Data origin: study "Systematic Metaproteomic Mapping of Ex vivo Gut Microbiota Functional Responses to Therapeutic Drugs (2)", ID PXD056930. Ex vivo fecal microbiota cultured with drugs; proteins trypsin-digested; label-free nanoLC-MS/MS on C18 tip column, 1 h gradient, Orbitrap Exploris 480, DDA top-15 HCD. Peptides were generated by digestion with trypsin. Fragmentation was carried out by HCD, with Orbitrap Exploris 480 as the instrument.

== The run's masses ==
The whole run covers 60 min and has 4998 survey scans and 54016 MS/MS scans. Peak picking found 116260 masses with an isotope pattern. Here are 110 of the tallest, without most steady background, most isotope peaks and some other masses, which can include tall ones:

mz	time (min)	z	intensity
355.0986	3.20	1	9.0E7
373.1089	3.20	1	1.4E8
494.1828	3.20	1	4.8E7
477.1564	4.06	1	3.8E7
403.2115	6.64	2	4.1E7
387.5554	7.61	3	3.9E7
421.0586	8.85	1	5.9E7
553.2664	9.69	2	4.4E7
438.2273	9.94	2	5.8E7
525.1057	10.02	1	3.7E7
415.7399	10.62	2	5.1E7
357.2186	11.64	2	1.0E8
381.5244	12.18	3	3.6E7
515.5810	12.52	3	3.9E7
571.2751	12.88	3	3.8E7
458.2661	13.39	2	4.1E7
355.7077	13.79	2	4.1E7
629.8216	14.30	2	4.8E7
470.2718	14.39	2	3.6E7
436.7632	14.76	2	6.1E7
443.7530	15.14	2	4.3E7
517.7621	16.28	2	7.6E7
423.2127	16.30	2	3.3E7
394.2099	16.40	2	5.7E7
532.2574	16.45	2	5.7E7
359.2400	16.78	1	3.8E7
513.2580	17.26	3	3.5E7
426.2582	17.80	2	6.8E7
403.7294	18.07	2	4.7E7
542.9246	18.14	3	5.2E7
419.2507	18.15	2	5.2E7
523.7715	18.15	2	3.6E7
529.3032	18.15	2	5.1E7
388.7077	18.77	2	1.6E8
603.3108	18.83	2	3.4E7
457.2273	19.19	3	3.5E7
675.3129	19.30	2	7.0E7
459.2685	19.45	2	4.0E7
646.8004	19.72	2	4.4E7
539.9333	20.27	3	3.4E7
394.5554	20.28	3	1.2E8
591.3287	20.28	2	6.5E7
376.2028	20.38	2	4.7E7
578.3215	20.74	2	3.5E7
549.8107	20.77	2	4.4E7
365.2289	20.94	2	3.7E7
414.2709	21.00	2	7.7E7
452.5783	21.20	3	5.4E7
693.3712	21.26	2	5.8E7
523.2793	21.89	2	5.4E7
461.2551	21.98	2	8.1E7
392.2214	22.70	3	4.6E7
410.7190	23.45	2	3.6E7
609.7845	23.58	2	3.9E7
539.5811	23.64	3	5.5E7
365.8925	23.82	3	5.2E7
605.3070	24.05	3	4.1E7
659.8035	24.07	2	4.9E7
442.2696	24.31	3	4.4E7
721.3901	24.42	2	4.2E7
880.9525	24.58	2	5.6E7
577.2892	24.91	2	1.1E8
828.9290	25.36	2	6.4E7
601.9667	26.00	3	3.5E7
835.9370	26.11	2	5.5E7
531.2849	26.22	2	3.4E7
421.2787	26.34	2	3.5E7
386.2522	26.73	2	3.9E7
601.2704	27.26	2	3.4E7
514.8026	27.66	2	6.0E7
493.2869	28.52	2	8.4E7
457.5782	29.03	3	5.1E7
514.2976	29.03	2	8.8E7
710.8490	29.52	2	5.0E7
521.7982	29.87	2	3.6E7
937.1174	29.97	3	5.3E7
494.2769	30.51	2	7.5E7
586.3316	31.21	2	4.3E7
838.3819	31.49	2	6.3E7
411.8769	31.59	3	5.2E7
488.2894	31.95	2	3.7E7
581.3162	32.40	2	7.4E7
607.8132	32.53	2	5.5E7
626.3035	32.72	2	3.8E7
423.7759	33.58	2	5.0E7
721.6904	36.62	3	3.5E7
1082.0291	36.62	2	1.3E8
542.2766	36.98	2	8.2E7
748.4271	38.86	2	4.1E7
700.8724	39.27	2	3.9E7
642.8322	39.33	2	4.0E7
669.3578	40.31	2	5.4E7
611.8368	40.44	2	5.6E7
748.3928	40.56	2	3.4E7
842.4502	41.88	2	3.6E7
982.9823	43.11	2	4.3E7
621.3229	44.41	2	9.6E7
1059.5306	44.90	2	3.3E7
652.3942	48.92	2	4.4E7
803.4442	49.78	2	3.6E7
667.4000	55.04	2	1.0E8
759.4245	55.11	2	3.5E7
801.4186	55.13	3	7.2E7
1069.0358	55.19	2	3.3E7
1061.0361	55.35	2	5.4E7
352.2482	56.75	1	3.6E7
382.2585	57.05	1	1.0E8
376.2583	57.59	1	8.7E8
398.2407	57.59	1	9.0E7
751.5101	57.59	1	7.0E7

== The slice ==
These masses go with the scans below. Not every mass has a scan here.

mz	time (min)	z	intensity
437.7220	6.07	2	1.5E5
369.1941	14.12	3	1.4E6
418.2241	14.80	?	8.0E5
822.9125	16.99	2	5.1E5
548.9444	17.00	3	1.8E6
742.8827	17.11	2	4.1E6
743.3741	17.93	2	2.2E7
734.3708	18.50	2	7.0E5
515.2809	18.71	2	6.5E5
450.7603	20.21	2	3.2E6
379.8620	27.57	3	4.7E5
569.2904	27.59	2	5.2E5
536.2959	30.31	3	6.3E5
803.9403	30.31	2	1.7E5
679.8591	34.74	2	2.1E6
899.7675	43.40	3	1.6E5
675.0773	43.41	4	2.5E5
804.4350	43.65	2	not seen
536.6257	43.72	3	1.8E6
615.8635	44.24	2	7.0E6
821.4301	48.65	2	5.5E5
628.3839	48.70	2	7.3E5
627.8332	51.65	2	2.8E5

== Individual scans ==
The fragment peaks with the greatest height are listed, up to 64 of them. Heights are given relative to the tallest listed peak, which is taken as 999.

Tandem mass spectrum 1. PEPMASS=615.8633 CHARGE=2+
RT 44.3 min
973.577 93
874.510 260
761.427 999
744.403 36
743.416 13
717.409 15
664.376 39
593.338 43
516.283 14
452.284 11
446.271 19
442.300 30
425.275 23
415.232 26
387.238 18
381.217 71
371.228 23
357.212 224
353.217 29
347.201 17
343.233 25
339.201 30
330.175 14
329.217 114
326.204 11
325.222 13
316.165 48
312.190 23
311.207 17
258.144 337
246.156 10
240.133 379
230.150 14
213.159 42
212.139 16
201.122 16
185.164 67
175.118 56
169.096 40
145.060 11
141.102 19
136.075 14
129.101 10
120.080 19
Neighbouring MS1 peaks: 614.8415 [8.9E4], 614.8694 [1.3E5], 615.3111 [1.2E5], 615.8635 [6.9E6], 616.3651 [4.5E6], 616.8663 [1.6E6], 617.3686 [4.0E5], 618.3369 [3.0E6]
Fragment ions: 175.12 (y1 +R), 246.16 (y2 +A), 347.20 (y3 +T), 446.27 (y4 +V), 593.34 (y5 +F), 664.38 (y6 +A), 761.43 (y7 +P), 381.22 (y7²⁺), 874.51 (y8 +I), 973.58 (y9 +V), 145.06 (b2 +GS), 258.14 (b3 +L), 357.21 (b4 +V), 330.18 (y3-NH3), 743.42 (y7-H2O), 744.40 (y7-NH3), 240.13 (b3-H2O), 339.20 (b4-H2O), 452.28 (b5-H2O), 230.15 (a3), 329.22 (a4), 141.10 (internal PA-CO), 169.10 (internal PA), 185.16 (internal LV-CO), 201.12 (internal SL), 213.16 (internal LV), 316.17 (internal PAF), 415.23 (internal PAFV), 516.28 (internal PAFVT), 120.08 (immonium F)
Best match: GSLVIPAFVTAR
Chance of being right: 99%

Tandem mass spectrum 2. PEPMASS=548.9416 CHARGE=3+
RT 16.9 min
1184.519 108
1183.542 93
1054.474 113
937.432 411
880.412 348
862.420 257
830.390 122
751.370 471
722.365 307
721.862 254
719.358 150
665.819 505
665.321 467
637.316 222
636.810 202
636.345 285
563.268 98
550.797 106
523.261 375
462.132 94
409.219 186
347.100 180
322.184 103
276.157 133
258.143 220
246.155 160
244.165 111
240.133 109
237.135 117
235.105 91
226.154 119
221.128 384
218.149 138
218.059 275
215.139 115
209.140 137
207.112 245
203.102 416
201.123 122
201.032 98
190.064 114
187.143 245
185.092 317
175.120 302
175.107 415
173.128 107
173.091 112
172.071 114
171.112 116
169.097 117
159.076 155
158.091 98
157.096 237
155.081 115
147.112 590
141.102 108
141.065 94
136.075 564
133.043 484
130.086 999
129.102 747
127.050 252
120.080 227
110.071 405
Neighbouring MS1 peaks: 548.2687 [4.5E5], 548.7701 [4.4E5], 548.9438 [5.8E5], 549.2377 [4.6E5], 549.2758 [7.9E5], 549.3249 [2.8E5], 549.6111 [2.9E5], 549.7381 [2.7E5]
Fragment ions: 147.11 (y1 +K), 276.16 (y2 +E), 636.81 (y11²⁺), 665.32 (y12²⁺ +G), 721.86 (y13²⁺ +L), 203.10 (b2 +TT), 129.10 (y1-H2O), 130.09 (y1-NH3), 258.14 (y2-H2O), 185.09 (b2-H2O), 175.11 (a2), 637.32 (y11²⁺ iso1), 665.82 (y12²⁺ iso1), 722.37 (y13²⁺ iso1)
Best match: TTLGPATDRDNNLEK
Chance of being right: 90%

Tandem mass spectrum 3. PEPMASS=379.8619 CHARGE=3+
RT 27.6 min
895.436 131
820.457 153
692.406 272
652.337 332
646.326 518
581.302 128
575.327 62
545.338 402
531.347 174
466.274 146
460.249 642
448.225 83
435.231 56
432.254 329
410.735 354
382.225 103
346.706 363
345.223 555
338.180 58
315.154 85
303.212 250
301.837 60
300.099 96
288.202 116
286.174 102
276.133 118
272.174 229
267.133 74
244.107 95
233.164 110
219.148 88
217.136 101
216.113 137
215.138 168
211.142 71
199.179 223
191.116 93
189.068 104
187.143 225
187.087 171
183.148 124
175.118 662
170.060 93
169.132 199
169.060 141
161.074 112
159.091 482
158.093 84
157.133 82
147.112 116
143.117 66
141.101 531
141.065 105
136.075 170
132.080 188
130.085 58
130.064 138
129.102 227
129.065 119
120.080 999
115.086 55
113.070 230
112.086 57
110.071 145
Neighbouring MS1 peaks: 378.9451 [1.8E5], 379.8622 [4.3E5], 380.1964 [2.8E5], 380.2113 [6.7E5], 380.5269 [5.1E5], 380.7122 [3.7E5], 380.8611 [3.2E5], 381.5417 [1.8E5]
Fragment ions: 175.12 (y1 +R), 303.21 (y2 +K), 432.25 (y3 +E), 545.34 (y4 +L), 692.41 (y5 +F), 346.71 (y5²⁺), 382.23 (y6²⁺ +A), 820.46 (y7 +G), 410.74 (y7²⁺), 158.09 (y1-NH3), 169.06 (b2-H2O), 300.10 (b3-H2O), 276.13 (internal GAF), 112.09 (immonium R-NH3), 120.08 (immonium F)
Best match: EGMGAFLEKR
Chance of being right: 99%

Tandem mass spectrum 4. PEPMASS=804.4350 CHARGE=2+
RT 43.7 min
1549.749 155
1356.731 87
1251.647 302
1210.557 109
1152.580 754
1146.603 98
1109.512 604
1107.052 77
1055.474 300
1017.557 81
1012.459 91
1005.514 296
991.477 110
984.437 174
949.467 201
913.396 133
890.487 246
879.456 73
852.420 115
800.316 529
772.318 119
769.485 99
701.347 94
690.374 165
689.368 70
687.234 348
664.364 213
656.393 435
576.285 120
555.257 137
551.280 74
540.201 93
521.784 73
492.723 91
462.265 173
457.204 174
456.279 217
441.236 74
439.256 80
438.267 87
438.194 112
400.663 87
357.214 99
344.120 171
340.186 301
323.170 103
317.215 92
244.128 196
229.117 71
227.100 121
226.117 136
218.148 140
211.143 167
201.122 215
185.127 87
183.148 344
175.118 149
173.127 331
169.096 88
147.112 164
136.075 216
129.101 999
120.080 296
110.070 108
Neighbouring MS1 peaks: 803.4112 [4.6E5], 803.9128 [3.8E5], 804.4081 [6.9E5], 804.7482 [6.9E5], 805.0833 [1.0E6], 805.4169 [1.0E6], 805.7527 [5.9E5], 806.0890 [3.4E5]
Fragment ions: 175.12 (y1 +R), 462.27 (y4 +SSI), 690.37 (y6 +LD), 890.49 (y8 +SL), 1005.51 (y9 +D), 1152.58 (y10 +F), 1251.65 (y11 +V), 229.12 (b2 +ID), 357.21 (b3 +K), 456.28 (b4 +V), 1146.60 (b10), 340.19 (b3-NH3), 438.27 (b4-H2O), 439.26 (b4-NH3), 701.35 (b6-NH3), 201.12 (a2), 120.08 (immonium F)
Best match: IDKVFDSLLDSSIR
Chance of being right: 99%
Further peaks fit a co-eluting peptide: HGETDM[Oxidation]IIAAPIETM[Oxidation]IPEIVAK, charge 3, m/z 804.41; its peaks: 147.11 (y1), 218.15 (y2), 317.22 (y3), 540.20 (b5), 656.39 (y6), 687.23 (b6), 800.32 (b7), 984.44 (b9), 1017.56 (y9), 1055.47 (b10), 1356.73 (y12)

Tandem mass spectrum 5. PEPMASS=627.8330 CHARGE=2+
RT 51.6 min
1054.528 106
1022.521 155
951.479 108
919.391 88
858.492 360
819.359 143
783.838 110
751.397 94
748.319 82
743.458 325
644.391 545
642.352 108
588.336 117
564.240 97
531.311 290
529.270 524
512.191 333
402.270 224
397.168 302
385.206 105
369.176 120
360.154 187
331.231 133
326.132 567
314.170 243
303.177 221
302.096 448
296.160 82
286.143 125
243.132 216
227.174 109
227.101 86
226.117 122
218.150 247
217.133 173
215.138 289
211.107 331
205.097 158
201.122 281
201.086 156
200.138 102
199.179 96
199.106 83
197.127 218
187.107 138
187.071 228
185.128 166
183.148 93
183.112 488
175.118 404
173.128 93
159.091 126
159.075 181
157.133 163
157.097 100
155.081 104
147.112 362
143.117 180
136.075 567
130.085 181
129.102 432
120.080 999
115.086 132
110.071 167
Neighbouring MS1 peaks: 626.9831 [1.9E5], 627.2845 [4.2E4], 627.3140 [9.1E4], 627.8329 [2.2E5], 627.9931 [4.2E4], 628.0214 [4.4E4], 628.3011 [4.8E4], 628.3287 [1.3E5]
Fragment ions: 147.11 (y1 +K), 218.15 (y2 +A), 331.23 (y3 +L), 402.27 (y4 +A), 531.31 (y5 +E), 644.39 (y6 +L), 743.46 (y7 +V), 858.49 (y8 +D), 211.11 (b2 +[Gln->pyro-Glu]-QV), 326.13 (b3 +D), 397.17 (b4 +A), 512.19 (b5 +D), 129.10 (y1-H2O), 130.09 (y1-NH3), 200.14 (y2-H2O), 201.12 (y2-NH3), 183.11 (a2), 369.18 (a4), 296.16 (internal LEA-H2O), 302.10 (internal DAD), 314.17 (internal LEA), 385.21 (internal EALA)
Best match: [Gln->pyro-Glu]-QVDADVLEALAK
Chance of being right: 99%

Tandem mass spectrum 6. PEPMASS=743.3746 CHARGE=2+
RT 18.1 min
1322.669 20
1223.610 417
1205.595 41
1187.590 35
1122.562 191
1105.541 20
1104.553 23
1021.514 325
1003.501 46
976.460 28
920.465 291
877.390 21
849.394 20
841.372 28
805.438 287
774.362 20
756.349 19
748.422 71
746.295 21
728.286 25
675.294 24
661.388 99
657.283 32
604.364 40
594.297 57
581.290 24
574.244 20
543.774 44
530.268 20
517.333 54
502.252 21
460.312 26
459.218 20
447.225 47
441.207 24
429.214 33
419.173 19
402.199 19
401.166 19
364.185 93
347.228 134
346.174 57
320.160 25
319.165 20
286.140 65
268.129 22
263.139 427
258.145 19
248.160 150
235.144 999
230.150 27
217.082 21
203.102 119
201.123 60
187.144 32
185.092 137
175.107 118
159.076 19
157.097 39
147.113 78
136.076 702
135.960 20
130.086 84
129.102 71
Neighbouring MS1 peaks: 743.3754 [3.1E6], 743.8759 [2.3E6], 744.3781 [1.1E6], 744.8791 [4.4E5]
Fragment ions: 147.11 (y1 +K), 248.16 (y2 +T), 347.23 (y3 +V), 460.31 (y4 +I), 517.33 (y5 +G), 604.36 (y6 +S), 661.39 (y7 +G), 748.42 (y8 +S), 805.44 (y9 +G), 920.47 (y10 +N[Deamidated]), 1021.51 (y11 +T), 1122.56 (y12 +T), 1223.61 (y13 +T), 1322.67 (y14 +V), 263.14 (b2 +YV), 364.19 (b3 +T), 129.10 (y1-H2O), 130.09 (y1-NH3), 230.15 (y2-H2O), 1003.50 (y11-H2O), 502.25 (y11-H2O²⁺), 1104.55 (y12-H2O), 1105.54 (y12-NH3), 1205.60 (y13-H2O), 346.17 (b3-H2O), 447.23 (b4-H2O), 235.14 (a2), 175.11 (internal TT-CO), 185.09 (internal TT-H2O), 201.12 (internal VT), 203.10 (internal TT), 217.08 (internal TN[Deamidated]), 258.15 (internal SGI), 136.08 (immonium Y)
Best match: YVTTTN[Deamidated]GSGSGIVTK
Chance of being right: 99%

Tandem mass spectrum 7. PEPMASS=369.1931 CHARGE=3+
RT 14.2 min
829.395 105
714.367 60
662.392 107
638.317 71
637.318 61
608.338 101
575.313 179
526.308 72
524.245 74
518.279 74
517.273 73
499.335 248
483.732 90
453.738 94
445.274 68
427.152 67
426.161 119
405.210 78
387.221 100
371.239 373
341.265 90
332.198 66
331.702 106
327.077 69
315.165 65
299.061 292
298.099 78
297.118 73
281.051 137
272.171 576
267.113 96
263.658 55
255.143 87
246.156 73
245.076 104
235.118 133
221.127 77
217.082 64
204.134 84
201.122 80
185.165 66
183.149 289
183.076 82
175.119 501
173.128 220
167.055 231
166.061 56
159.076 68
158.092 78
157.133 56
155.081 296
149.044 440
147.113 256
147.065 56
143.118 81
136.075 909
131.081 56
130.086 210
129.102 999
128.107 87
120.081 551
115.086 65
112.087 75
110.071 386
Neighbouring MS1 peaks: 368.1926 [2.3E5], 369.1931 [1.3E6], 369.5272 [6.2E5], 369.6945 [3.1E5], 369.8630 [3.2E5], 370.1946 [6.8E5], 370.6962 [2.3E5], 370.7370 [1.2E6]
Fragment ions: 175.12 (y1 +R), 272.17 (y2 +P), 371.24 (y3 +V), 499.34 (y4 +K), 662.39 (y5 +Y), 331.70 (y5²⁺), 453.74 (y7²⁺ +DE), 158.09 (y1-NH3), 255.14 (y2-NH3), 387.22 (y6-H2O²⁺), 183.08 (b2-NH3), 297.12 (b3-H2O), 298.10 (b3-NH3), 426.16 (b4-H2O), 112.09 (immonium R-NH3), 136.08 (immonium Y)
Best match: QADEYKVPR
Chance of being right: 99%

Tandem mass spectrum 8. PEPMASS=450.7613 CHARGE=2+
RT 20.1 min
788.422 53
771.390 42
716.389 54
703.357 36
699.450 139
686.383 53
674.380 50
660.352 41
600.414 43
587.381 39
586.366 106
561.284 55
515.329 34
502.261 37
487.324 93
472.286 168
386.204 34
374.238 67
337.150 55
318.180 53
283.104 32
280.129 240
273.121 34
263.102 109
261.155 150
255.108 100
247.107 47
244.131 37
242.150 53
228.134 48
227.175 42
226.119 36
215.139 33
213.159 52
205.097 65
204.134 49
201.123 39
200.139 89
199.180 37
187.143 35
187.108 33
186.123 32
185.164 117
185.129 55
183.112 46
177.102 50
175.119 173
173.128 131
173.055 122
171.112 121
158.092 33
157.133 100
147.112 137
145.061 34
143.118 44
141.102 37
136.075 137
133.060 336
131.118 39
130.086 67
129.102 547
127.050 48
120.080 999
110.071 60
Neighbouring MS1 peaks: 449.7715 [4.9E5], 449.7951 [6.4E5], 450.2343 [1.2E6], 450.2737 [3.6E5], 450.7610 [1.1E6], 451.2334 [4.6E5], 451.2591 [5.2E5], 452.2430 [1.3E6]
Fragment ions: 147.11 (y1 +K), 261.16 (y2 +N), 374.24 (y3 +I), 487.32 (y4 +L), 173.06 (b2 +GN[Deamidated]), 129.10 (y1-H2O), 130.09 (y1-NH3), 244.13 (y2-NH3), 283.10 (b4-H2O), 145.06 (a2)
Best match: GN[Deamidated]GAILINK
Chance of being right: 90%

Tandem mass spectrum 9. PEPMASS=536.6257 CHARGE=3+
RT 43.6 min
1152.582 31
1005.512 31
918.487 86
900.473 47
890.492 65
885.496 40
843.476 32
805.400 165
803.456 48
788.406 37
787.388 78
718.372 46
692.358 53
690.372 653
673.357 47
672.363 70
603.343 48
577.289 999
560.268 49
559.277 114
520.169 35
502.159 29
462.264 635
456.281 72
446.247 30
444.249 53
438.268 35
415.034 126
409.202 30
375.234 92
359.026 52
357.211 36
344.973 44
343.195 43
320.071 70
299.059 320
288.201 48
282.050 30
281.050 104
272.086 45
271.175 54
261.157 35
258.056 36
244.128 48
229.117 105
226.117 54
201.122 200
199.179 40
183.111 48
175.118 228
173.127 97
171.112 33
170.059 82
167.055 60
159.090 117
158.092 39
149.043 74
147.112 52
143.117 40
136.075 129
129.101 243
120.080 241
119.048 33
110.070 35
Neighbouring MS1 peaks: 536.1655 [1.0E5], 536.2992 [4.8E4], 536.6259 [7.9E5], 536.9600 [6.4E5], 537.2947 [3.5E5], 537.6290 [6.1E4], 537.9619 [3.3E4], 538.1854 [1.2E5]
The same neutral mass as scan 4, at another charge and at about the same time. The peaks in common include that scan's b3, b4, y1, y4, y6, y8, y9 and y10.
Fragment ions: 175.12 (y1 +R), 288.20 (y2 +I), 375.23 (y3 +S), 462.26 (y4 +S), 577.29 (y5 +D), 690.37 (y6 +L), 803.46 (y7 +L), 890.49 (y8 +S), 1005.51 (y9 +D), 1152.58 (y10 +F), 229.12 (b2 +ID), 357.21 (b3 +K), 456.28 (b4 +V), 603.34 (b5 +F), 718.37 (b6 +D), 805.40 (b7 +S), 918.49 (b8 +L), 158.09 (y1-NH3), 271.18 (y2-NH3), 444.25 (y4-H2O), 559.28 (y5-H2O), 560.27 (y5-NH3), 672.36 (y6-H2O), 438.27 (b4-H2O), 787.39 (b7-H2O), 900.47 (b8-H2O), 201.12 (a2), 244.13 (internal DK), 343.20 (internal DKV), 120.08 (immonium F)
Best match: IDKVFDSLLDSSIR
Chance of being right: 99%

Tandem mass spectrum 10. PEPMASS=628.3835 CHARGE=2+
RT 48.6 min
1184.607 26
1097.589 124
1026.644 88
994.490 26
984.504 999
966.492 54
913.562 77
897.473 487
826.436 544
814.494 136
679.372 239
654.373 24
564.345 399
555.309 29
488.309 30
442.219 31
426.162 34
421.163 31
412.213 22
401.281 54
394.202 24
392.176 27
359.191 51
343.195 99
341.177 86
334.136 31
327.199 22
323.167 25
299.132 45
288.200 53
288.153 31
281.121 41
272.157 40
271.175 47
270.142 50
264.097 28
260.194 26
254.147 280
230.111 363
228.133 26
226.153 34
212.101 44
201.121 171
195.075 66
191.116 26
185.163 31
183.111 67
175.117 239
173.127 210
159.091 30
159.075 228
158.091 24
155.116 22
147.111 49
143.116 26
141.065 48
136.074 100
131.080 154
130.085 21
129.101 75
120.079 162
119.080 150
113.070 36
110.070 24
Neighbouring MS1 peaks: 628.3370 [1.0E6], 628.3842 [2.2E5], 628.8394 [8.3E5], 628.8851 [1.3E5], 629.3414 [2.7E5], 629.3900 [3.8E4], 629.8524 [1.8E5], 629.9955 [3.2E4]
Fragment ions: 147.11 (y1 +K), 260.19 (y2 +L), 814.49 (y8), 913.56 (y9 +V), 1026.64 (y10 +L), 230.11 (b2 +TQ), 343.20 (b3 +L), 129.10 (y1-H2O), 130.09 (y1-NH3), 212.10 (b2-H2O)
Best match: TQLVGGLVDILK
Chance of being right: 90%
Further peaks fit a co-eluting peptide: ASLSAFDYLIR, charge 2, m/z 628.34; its peaks: 159.08 (b2), 175.12 (y1), 272.16 (b3), 288.20 (y2), 359.19 (b4), 401.28 (y3), 564.35 (y4), 679.37 (y5), 826.44 (y6), 897.47 (y7), 984.50 (y8), 1097.59 (y9)

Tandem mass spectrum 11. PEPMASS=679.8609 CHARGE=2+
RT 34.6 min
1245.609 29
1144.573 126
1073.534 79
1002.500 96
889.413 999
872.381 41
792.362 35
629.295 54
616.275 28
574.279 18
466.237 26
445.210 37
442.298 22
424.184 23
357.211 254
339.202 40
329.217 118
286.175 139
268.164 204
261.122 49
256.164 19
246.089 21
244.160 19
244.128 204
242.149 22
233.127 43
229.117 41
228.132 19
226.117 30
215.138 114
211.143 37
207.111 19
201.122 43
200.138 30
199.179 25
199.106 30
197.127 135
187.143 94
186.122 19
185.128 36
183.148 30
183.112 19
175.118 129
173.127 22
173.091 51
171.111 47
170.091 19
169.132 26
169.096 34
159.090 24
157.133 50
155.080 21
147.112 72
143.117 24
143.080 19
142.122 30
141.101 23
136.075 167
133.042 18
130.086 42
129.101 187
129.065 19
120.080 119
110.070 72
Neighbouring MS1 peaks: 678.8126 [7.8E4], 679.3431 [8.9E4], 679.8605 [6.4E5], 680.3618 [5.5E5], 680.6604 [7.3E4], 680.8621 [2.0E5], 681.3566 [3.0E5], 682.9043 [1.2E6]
Fragment ions: 175.12 (y1 +R), 466.24 (y4 +GYA), 629.30 (y5 +Y), 792.36 (y6 +Y), 889.41 (y7 +P), 445.21 (y7²⁺), 1002.50 (y8 +I), 1073.53 (y9 +A), 1144.57 (y10 +A), 1245.61 (y11 +T), 215.14 (b2 +IT), 286.18 (b3 +A), 357.21 (b4 +A), 872.38 (y7-NH3), 197.13 (b2-H2O), 268.16 (b3-H2O), 339.20 (b4-H2O), 187.14 (a2), 329.22 (a4), 143.08 (internal AA), 155.08 (internal TA-H2O), 157.13 (internal AI-CO), 173.09 (internal TA), 183.15 (internal IP-CO), 185.13 (internal AI), 211.14 (internal IP), 226.12 (internal TAA-H2O), 233.13 (internal PY-CO), 244.13 (internal TAA), 256.16 (internal AAI), 261.12 (internal PY), 424.18 (internal PYY), 136.08 (immonium Y)
Best match: ITAAIPYYGYAR
Chance of being right: 99%

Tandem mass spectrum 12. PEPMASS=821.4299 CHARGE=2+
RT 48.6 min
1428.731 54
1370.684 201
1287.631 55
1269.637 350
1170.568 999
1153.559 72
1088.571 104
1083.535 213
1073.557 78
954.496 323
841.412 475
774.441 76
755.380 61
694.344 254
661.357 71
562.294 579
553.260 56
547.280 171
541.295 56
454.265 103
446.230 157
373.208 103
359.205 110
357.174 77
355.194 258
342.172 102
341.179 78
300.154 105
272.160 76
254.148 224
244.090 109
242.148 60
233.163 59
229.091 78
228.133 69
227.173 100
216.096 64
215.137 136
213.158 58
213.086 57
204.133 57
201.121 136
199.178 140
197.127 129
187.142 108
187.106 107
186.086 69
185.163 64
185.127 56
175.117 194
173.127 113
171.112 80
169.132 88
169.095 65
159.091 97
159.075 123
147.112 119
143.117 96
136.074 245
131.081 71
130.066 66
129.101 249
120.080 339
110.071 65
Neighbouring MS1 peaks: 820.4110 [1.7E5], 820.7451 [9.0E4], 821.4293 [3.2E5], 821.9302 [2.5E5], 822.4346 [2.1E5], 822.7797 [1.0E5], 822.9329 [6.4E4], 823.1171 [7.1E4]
Fragment ions: 175.12 (y1 +R), 359.21 (y3 +PS), 446.23 (y4 +S), 547.28 (y5 +T), 694.34 (y6 +F), 841.41 (y7 +F), 954.50 (y8 +I), 1083.54 (y9 +E), 1170.57 (y10 +S), 1269.64 (y11 +V), 1370.68 (y12 +T), 159.08 (b2 +GT), 272.16 (b3 +L), 373.21 (b4 +T), 342.17 (y3-NH3), 254.15 (b3-H2O), 355.19 (b4-H2O), 454.27 (b5-H2O), 541.30 (b6-H2O), 131.08 (a2), 169.10 (internal VS-H2O), 173.13 (internal TV-CO), 187.11 (internal VS), 187.14 (internal TL-CO), 197.13 (internal TL-H2O), 201.12 (internal TV), 215.14 (internal TL), 120.08 (immonium F)
Best match: GTLTVSEIFFTSPSR
Chance of being right: 99%

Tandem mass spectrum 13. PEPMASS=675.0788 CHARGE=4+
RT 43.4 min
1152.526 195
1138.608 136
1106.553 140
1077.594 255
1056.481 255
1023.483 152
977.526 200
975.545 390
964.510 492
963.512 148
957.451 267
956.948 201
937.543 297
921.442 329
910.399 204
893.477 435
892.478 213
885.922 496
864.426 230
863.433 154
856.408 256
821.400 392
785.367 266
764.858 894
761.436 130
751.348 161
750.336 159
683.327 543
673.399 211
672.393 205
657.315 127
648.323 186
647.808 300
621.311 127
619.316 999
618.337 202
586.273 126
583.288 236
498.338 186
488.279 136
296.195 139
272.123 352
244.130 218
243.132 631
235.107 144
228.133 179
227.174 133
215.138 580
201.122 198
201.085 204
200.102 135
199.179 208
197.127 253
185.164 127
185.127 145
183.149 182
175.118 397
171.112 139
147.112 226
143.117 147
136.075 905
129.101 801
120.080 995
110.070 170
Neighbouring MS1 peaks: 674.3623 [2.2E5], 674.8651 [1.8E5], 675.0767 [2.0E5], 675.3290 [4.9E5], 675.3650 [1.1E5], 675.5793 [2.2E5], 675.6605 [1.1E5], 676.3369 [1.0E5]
Fragment ions: 175.12 (y1 +R), 619.32 (y5), 583.29 (y10²⁺), 647.81 (y11²⁺ +E), 683.33 (y12²⁺ +A), 764.86 (y13²⁺ +Y), 821.40 (y14²⁺ +I), 885.92 (y15²⁺ +E), 921.44 (y16²⁺ +A), 956.95 (y17²⁺ +A), 586.27 (b6), 657.32 (b7 +A), 785.37 (b8 +Q), 856.41 (b9 +A), 1056.48 (b11 +AE), 200.10 (internal AQ), 201.09 (internal AE), 215.14 (internal EI-CO), 235.11 (internal YA), 243.13 (internal EI), 272.12 (internal AAE), 120.08 (immonium F), 136.08 (immonium Y), 957.45 (y17²⁺ iso1)
Best match: VKGEGDAQAAEIYAEAFGRDPEFAR
Chance of being right: 99%

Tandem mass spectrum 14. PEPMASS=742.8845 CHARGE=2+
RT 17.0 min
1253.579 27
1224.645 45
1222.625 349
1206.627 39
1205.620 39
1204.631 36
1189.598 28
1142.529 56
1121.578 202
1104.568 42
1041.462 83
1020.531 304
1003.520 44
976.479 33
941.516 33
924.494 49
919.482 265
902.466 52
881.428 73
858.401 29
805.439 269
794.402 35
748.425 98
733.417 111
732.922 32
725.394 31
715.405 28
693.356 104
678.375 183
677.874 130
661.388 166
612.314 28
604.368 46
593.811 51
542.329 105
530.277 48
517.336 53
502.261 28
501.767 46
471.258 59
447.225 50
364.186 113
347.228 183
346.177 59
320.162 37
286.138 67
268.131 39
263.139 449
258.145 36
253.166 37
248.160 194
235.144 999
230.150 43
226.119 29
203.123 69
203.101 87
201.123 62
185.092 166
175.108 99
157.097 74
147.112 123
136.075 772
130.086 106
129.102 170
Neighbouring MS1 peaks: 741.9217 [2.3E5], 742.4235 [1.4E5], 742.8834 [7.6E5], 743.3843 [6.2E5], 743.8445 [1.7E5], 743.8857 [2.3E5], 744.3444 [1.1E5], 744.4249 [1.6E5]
Relative to scan 6, the neutral mass is about 0.98 Da lighter. Recurring here: scan 6's y1, y2, y3, y5, y6, y7, y8 and y9. Shifted by that mass: scan 6's y10 to 919.48, y11 to 1020.53, y12 to 1121.58, y13 to 1222.63.
Fragment ions: 147.11 (y1 +K), 248.16 (y2 +T), 347.23 (y3 +V), 517.34 (y5 +GI), 604.37 (y6 +S), 661.39 (y7 +G), 748.43 (y8 +S), 805.44 (y9 +G), 919.48 (y10 +N), 1020.53 (y11 +T), 1121.58 (y12 +T), 1222.63 (y13 +T), 263.14 (b2 +YV), 364.19 (b3 +T), 129.10 (y1-H2O), 130.09 (y1-NH3), 230.15 (y2-H2O), 501.77 (y11-H2O²⁺), 346.18 (b3-H2O), 447.23 (b4-H2O), 235.14 (a2), 175.11 (internal TT-CO), 185.09 (internal TT-H2O), 201.12 (internal VT), 203.10 (internal TT), 258.15 (internal SGI), 136.08 (immonium Y)
Best match: YVTTTNGSGSGIVTK
Chance of being right: 99%

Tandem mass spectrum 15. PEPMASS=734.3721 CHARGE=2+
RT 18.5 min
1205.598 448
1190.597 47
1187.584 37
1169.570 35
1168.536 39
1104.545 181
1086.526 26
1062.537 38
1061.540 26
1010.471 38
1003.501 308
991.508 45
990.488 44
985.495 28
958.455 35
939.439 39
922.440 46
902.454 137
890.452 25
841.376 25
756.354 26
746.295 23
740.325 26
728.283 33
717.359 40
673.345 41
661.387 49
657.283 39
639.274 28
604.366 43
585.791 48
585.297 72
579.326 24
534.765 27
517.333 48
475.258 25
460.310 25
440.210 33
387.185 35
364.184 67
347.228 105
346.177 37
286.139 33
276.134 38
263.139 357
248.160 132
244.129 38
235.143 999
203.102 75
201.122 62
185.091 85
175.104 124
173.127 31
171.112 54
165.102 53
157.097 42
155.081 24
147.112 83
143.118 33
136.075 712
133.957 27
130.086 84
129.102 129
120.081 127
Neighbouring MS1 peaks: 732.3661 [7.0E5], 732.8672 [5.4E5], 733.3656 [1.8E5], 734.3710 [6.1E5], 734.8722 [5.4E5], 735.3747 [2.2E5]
Against scan 14, this peptide measures about 17.02 Da lighter. Recurring here: that scan's b2, b3, y1, y2, y3, y5, y6 and y7. Shifted by that mass: that scan's y10 to 902.45, y11 to 1003.50, y12 to 1104.55, y13 to 1205.60.
Fragment ions: 147.11 (y1 +K), 248.16 (y2 +T), 347.23 (y3 +V), 460.31 (y4 +I), 517.33 (y5 +G), 604.37 (y6 +S), 661.39 (y7 +G), 902.45 (y10 +N[Ammonia-loss]GS), 1003.50 (y11 +T), 1104.55 (y12 +T), 1205.60 (y13 +T), 263.14 (b2 +YV), 364.18 (b3 +T), 129.10 (y1-H2O), 130.09 (y1-NH3), 985.50 (y11-H2O), 1187.58 (y13-H2O), 346.18 (b3-H2O), 235.14 (a2), 143.12 (internal GI-CO), 171.11 (internal GI), 173.13 (internal VT-CO), 185.09 (internal TT-H2O), 201.12 (internal VT), 203.10 (internal TT), 136.08 (immonium Y)
Best match: YVTTTN[Ammonia-loss]GSGSGIVTK
Chance of being right: 70%

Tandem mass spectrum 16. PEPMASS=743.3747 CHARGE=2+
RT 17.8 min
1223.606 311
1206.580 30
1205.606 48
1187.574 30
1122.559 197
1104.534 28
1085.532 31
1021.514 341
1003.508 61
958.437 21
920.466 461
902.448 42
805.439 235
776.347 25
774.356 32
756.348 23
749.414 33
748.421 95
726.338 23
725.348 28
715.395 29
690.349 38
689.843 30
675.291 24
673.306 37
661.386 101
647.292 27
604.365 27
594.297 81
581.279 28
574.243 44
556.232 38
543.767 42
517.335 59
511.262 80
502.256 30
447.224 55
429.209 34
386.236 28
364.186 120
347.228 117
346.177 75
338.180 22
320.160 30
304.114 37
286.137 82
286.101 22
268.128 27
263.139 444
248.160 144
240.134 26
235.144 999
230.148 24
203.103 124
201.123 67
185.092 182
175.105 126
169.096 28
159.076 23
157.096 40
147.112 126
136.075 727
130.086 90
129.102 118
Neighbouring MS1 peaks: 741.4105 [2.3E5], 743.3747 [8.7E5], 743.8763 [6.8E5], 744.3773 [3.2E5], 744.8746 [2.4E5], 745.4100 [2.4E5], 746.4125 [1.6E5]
The same precursor as scan 6 and at about the same time. Shared peaks include that scan's y6, y7, y8, y9, y10, y11, y12 and y13.
Fragment ions: 147.11 (y1 +K), 248.16 (y2 +T), 347.23 (y3 +V), 517.34 (y5 +GI), 604.37 (y6 +S), 661.39 (y7 +G), 748.42 (y8 +S), 805.44 (y9 +G), 920.47 (y10 +N[Deamidated]), 1021.51 (y11 +T), 511.26 (y11²⁺), 1122.56 (y12 +T), 1223.61 (y13 +T), 263.14 (b2 +YV), 364.19 (b3 +T), 129.10 (y1-H2O), 130.09 (y1-NH3), 230.15 (y2-H2O), 902.45 (y10-H2O), 1003.51 (y11-H2O), 502.26 (y11-H2O²⁺), 1205.61 (y13-H2O), 1206.58 (y13-NH3), 346.18 (b3-H2O), 447.22 (b4-H2O), 235.14 (a2), 185.09 (internal TT-H2O), 201.12 (internal VT), 203.10 (internal TT), 136.08 (immonium Y)
Best match: YVTTTN[Deamidated]GSGSGIVTK
Chance of being right: 99%

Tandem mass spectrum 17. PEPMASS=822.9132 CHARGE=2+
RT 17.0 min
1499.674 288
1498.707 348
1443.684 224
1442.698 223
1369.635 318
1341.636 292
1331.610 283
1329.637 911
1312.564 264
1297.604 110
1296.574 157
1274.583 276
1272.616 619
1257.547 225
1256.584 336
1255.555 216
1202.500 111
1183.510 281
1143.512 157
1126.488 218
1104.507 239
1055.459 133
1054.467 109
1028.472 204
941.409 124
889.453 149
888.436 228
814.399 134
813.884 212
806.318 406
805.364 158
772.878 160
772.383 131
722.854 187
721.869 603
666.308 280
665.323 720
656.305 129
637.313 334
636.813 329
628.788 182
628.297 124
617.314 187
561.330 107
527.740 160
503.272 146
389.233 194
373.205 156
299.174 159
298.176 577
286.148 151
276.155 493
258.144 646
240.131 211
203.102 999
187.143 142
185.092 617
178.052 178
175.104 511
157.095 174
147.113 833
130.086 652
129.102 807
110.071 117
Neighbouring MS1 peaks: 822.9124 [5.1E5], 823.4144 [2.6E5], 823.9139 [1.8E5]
Same neutral mass as scan 2, at another charge and at about the same time. The peaks in common include scan 2's b2, y1, y2, y11²⁺, y12²⁺ and y13²⁺.
Fragment ions: 147.11 (y1 +K), 276.16 (y2 +E), 389.23 (y3 +L), 617.31 (y5 +NN), 1104.51 (y9), 1272.62 (y11 +PA), 636.81 (y11²⁺), 1329.64 (y12 +G), 665.32 (y12²⁺), 1442.70 (y13 +L), 721.87 (y13²⁺), 772.38 (y14²⁺ +T), 203.10 (b2 +TT), 373.21 (b4 +LG), 1256.58 (b12), 628.79 (b12²⁺), 1498.71 (b14 +LE), 129.10 (y1-H2O), 130.09 (y1-NH3), 258.14 (y2-H2O), 628.30 (y11-NH3²⁺), 185.09 (b2-H2O), 298.18 (b3-H2O), 814.40 (p-NH3²⁺), 637.31 (y11²⁺ iso1), 772.88 (y14²⁺ iso1)
Best match: TTLGPATDRDNNLEK
Chance of being right: 99%

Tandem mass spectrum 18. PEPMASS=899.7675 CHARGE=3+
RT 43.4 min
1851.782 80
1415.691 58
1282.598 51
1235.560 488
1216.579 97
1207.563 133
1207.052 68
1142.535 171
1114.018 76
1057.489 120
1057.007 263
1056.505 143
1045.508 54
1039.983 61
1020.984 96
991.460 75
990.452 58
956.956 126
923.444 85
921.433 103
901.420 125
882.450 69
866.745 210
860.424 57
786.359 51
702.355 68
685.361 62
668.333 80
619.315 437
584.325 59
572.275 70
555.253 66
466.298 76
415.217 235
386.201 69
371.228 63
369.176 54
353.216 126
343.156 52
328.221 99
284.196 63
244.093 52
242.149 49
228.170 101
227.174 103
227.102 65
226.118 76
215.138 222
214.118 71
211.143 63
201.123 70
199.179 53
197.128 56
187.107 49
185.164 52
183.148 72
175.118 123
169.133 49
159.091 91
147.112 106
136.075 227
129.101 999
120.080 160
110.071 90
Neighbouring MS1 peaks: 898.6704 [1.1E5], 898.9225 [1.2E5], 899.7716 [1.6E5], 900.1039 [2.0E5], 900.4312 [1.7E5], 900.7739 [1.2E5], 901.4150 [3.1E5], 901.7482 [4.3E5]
The same neutral mass as scan 13, at another charge and at about the same time. Shared peaks include that scan's b11, y1, y5, y16²⁺ and y17²⁺.
Fragment ions: 175.12 (y1 +R), 619.32 (y5), 921.43 (y16²⁺), 956.96 (y17²⁺ +A), 1020.98 (y18²⁺ +Q), 1114.02 (y20²⁺ +DA), 1142.54 (y21²⁺ +G), 1207.05 (y22²⁺ +E), 1235.56 (y23²⁺ +G), 866.75 (y24³⁺ +K), 228.17 (b2 +VK), 1056.51 (b11), 1039.98 (b20²⁺), 211.14 (b2-NH3), 244.09 (internal GEG), 120.08 (immonium F), 136.08 (immonium Y), 1207.56 (y22²⁺ iso1)
Best match: VKGEGDAQAAEIYAEAFGRDPEFAR
Chance of being right: 90%

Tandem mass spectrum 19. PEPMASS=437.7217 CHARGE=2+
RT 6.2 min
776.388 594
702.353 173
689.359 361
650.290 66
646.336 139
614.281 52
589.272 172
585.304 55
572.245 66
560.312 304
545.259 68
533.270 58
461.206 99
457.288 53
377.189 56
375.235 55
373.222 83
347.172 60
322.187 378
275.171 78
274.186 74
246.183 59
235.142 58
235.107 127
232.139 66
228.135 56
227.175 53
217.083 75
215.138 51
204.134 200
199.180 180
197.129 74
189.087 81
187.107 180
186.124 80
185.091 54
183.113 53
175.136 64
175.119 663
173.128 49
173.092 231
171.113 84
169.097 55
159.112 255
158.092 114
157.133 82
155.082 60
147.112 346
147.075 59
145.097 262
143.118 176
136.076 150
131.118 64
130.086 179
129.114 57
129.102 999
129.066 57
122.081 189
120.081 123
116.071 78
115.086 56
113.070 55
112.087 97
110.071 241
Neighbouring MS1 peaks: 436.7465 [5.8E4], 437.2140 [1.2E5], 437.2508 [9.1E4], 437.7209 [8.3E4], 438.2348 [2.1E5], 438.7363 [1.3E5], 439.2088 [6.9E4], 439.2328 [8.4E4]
Fragment ions: 175.12 (y1 +R), 347.17 (y3 +GD), 461.21 (y4 +N), 589.27 (y5 +Q), 702.35 (y6 +L), 173.09 (b2 +TA), 585.30 (b6), 158.09 (y1-NH3), 572.25 (y5-NH3), 155.08 (b2-H2O), 145.10 (a2), 112.09 (immonium R-NH3), 129.11 (immonium R)
Best match: TALQNGDR
Chance of being right: 95%

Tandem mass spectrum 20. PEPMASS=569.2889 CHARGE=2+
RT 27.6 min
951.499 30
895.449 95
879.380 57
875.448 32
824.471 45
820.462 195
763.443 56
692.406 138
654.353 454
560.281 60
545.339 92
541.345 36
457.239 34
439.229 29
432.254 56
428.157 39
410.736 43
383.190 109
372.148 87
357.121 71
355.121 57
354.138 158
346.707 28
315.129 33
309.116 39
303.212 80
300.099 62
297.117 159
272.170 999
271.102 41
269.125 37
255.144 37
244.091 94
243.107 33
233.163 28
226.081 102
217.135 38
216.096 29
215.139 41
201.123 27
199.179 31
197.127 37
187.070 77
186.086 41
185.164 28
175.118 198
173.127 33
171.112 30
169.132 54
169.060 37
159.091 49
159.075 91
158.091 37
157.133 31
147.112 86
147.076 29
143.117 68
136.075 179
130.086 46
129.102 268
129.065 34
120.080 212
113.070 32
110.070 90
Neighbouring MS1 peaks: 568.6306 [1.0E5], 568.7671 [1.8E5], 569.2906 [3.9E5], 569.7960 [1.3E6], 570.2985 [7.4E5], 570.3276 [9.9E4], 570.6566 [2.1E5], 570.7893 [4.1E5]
The same neutral mass as scan 3, at another charge and at about the same time. Shared peaks include scan 3's y1, y2, y3, y4, y5, y5²⁺, y7 and y7²⁺.
Fragment ions: 175.12 (y1 +R), 303.21 (y2 +K), 432.25 (y3 +E), 545.34 (y4 +L), 692.41 (y5 +F), 346.71 (y5²⁺), 763.44 (y6 +A), 820.46 (y7 +G), 410.74 (y7²⁺), 951.50 (y8 +M), 187.07 (b2 +EG), 158.09 (y1-NH3), 169.06 (b2-H2O), 300.10 (b3-H2O), 357.12 (b4-H2O), 428.16 (b5-H2O), 159.08 (a2), 560.28 (p-H2O²⁺), 120.08 (immonium F)
Best match: EGMGAFLEKR
Chance of being right: 99%

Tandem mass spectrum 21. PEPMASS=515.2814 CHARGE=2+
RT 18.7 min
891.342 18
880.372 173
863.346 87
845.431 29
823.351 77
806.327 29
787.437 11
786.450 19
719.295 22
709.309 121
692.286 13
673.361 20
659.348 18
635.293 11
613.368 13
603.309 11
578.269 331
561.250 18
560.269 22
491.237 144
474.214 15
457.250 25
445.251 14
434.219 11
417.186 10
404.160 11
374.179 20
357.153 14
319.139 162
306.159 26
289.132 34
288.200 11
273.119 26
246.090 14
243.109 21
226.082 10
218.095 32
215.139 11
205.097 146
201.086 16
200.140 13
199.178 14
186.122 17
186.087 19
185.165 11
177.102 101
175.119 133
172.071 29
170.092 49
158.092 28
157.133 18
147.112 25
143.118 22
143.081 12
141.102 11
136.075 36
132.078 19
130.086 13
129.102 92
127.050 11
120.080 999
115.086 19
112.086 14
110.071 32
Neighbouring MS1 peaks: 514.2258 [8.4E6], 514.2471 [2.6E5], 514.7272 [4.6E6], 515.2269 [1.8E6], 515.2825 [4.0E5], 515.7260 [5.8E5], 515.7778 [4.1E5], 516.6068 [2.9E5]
Fragment ions: 175.12 (y1 +R), 445.25 (y4 +AAQ), 560.27 (y5 +D), 673.36 (y6 +L), 786.45 (y7 +I), 243.11 (b2 +NQ), 158.09 (y1-NH3), 226.08 (b2-NH3), 112.09 (immonium R-NH3)
Best match: NQILDAAQR picked at isotope +1
Chance of being right: 65%
Runners-up: NGAIISPSNR picked at isotope +1, 10%
Different peptides fit this precursor.

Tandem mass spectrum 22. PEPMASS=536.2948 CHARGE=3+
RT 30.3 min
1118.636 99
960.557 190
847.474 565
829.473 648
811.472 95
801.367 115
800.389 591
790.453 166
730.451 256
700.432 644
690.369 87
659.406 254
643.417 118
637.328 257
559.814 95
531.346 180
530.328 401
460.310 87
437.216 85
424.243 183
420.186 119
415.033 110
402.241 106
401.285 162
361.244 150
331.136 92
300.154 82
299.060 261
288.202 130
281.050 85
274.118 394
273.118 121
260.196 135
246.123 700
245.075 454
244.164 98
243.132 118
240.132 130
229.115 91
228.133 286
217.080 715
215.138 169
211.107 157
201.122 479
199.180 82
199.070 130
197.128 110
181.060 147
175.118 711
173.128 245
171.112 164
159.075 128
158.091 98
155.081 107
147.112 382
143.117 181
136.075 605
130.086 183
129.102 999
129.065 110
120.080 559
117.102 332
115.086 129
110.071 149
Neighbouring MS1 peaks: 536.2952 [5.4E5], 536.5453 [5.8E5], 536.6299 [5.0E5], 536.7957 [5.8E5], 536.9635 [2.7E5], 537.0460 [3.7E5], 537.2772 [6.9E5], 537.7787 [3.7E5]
Fragment ions: 175.12 (y1 +R), 288.20 (y2 +L), 402.24 (y4 +GG), 790.45 (y7 +PYK), 847.47 (y8 +G), 424.24 (y8²⁺), 960.56 (y9 +I), 1118.64 (y11 +SA), 559.81 (y11²⁺), 690.37 (y13²⁺ +FN), 228.13 (b2 +VQ), 158.09 (y1-NH3), 211.11 (b2-NH3), 800.39 (b8-NH3), 273.12 (internal NSA), 420.19 (internal FNSA), 120.08 (immonium F), 136.08 (immonium Y)
Best match: VQFNSAIGPYKGGLR
Chance of being right: 99%
Further peaks fit a co-eluting peptide: DEEGLEIIR, charge 2, m/z 537.28; its peaks: 245.08 (b2), 401.29 (y3), 530.33 (y4), 700.43 (y6), 829.47 (y7)

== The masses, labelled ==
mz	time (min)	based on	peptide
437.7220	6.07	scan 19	TALQNGDR
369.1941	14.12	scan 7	QADEYKVPR
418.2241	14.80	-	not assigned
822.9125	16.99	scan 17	TTLGPATDRDNNLEK
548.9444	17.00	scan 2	TTLGPATDRDNNLEK
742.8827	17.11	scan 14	YVTTTNGSGSGIVTK
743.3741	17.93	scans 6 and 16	YVTTTN[Deamidated]GSGSGIVTK
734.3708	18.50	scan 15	YVTTTN[Ammonia-loss]GSGSGIVTK (uncertain)
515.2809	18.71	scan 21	NQILDAAQR picked at isotope +1 (uncertain)
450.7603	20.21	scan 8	GN[Deamidated]GAILINK
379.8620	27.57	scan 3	EGMGAFLEKR
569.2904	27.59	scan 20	EGMGAFLEKR
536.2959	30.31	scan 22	VQFNSAIGPYKGGLR
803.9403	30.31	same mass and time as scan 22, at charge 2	VQFNSAIGPYKGGLR
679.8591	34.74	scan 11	ITAAIPYYGYAR
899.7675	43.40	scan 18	VKGEGDAQAAEIYAEAFGRDPEFAR
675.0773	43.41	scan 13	VKGEGDAQAAEIYAEAFGRDPEFAR
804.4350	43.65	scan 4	IDKVFDSLLDSSIR
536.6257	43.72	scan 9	IDKVFDSLLDSSIR
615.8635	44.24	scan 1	GSLVIPAFVTAR
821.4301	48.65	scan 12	GTLTVSEIFFTSPSR
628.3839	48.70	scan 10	TQLVGGLVDILK
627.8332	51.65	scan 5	[Gln->pyro-Glu]-QVDADVLEALAK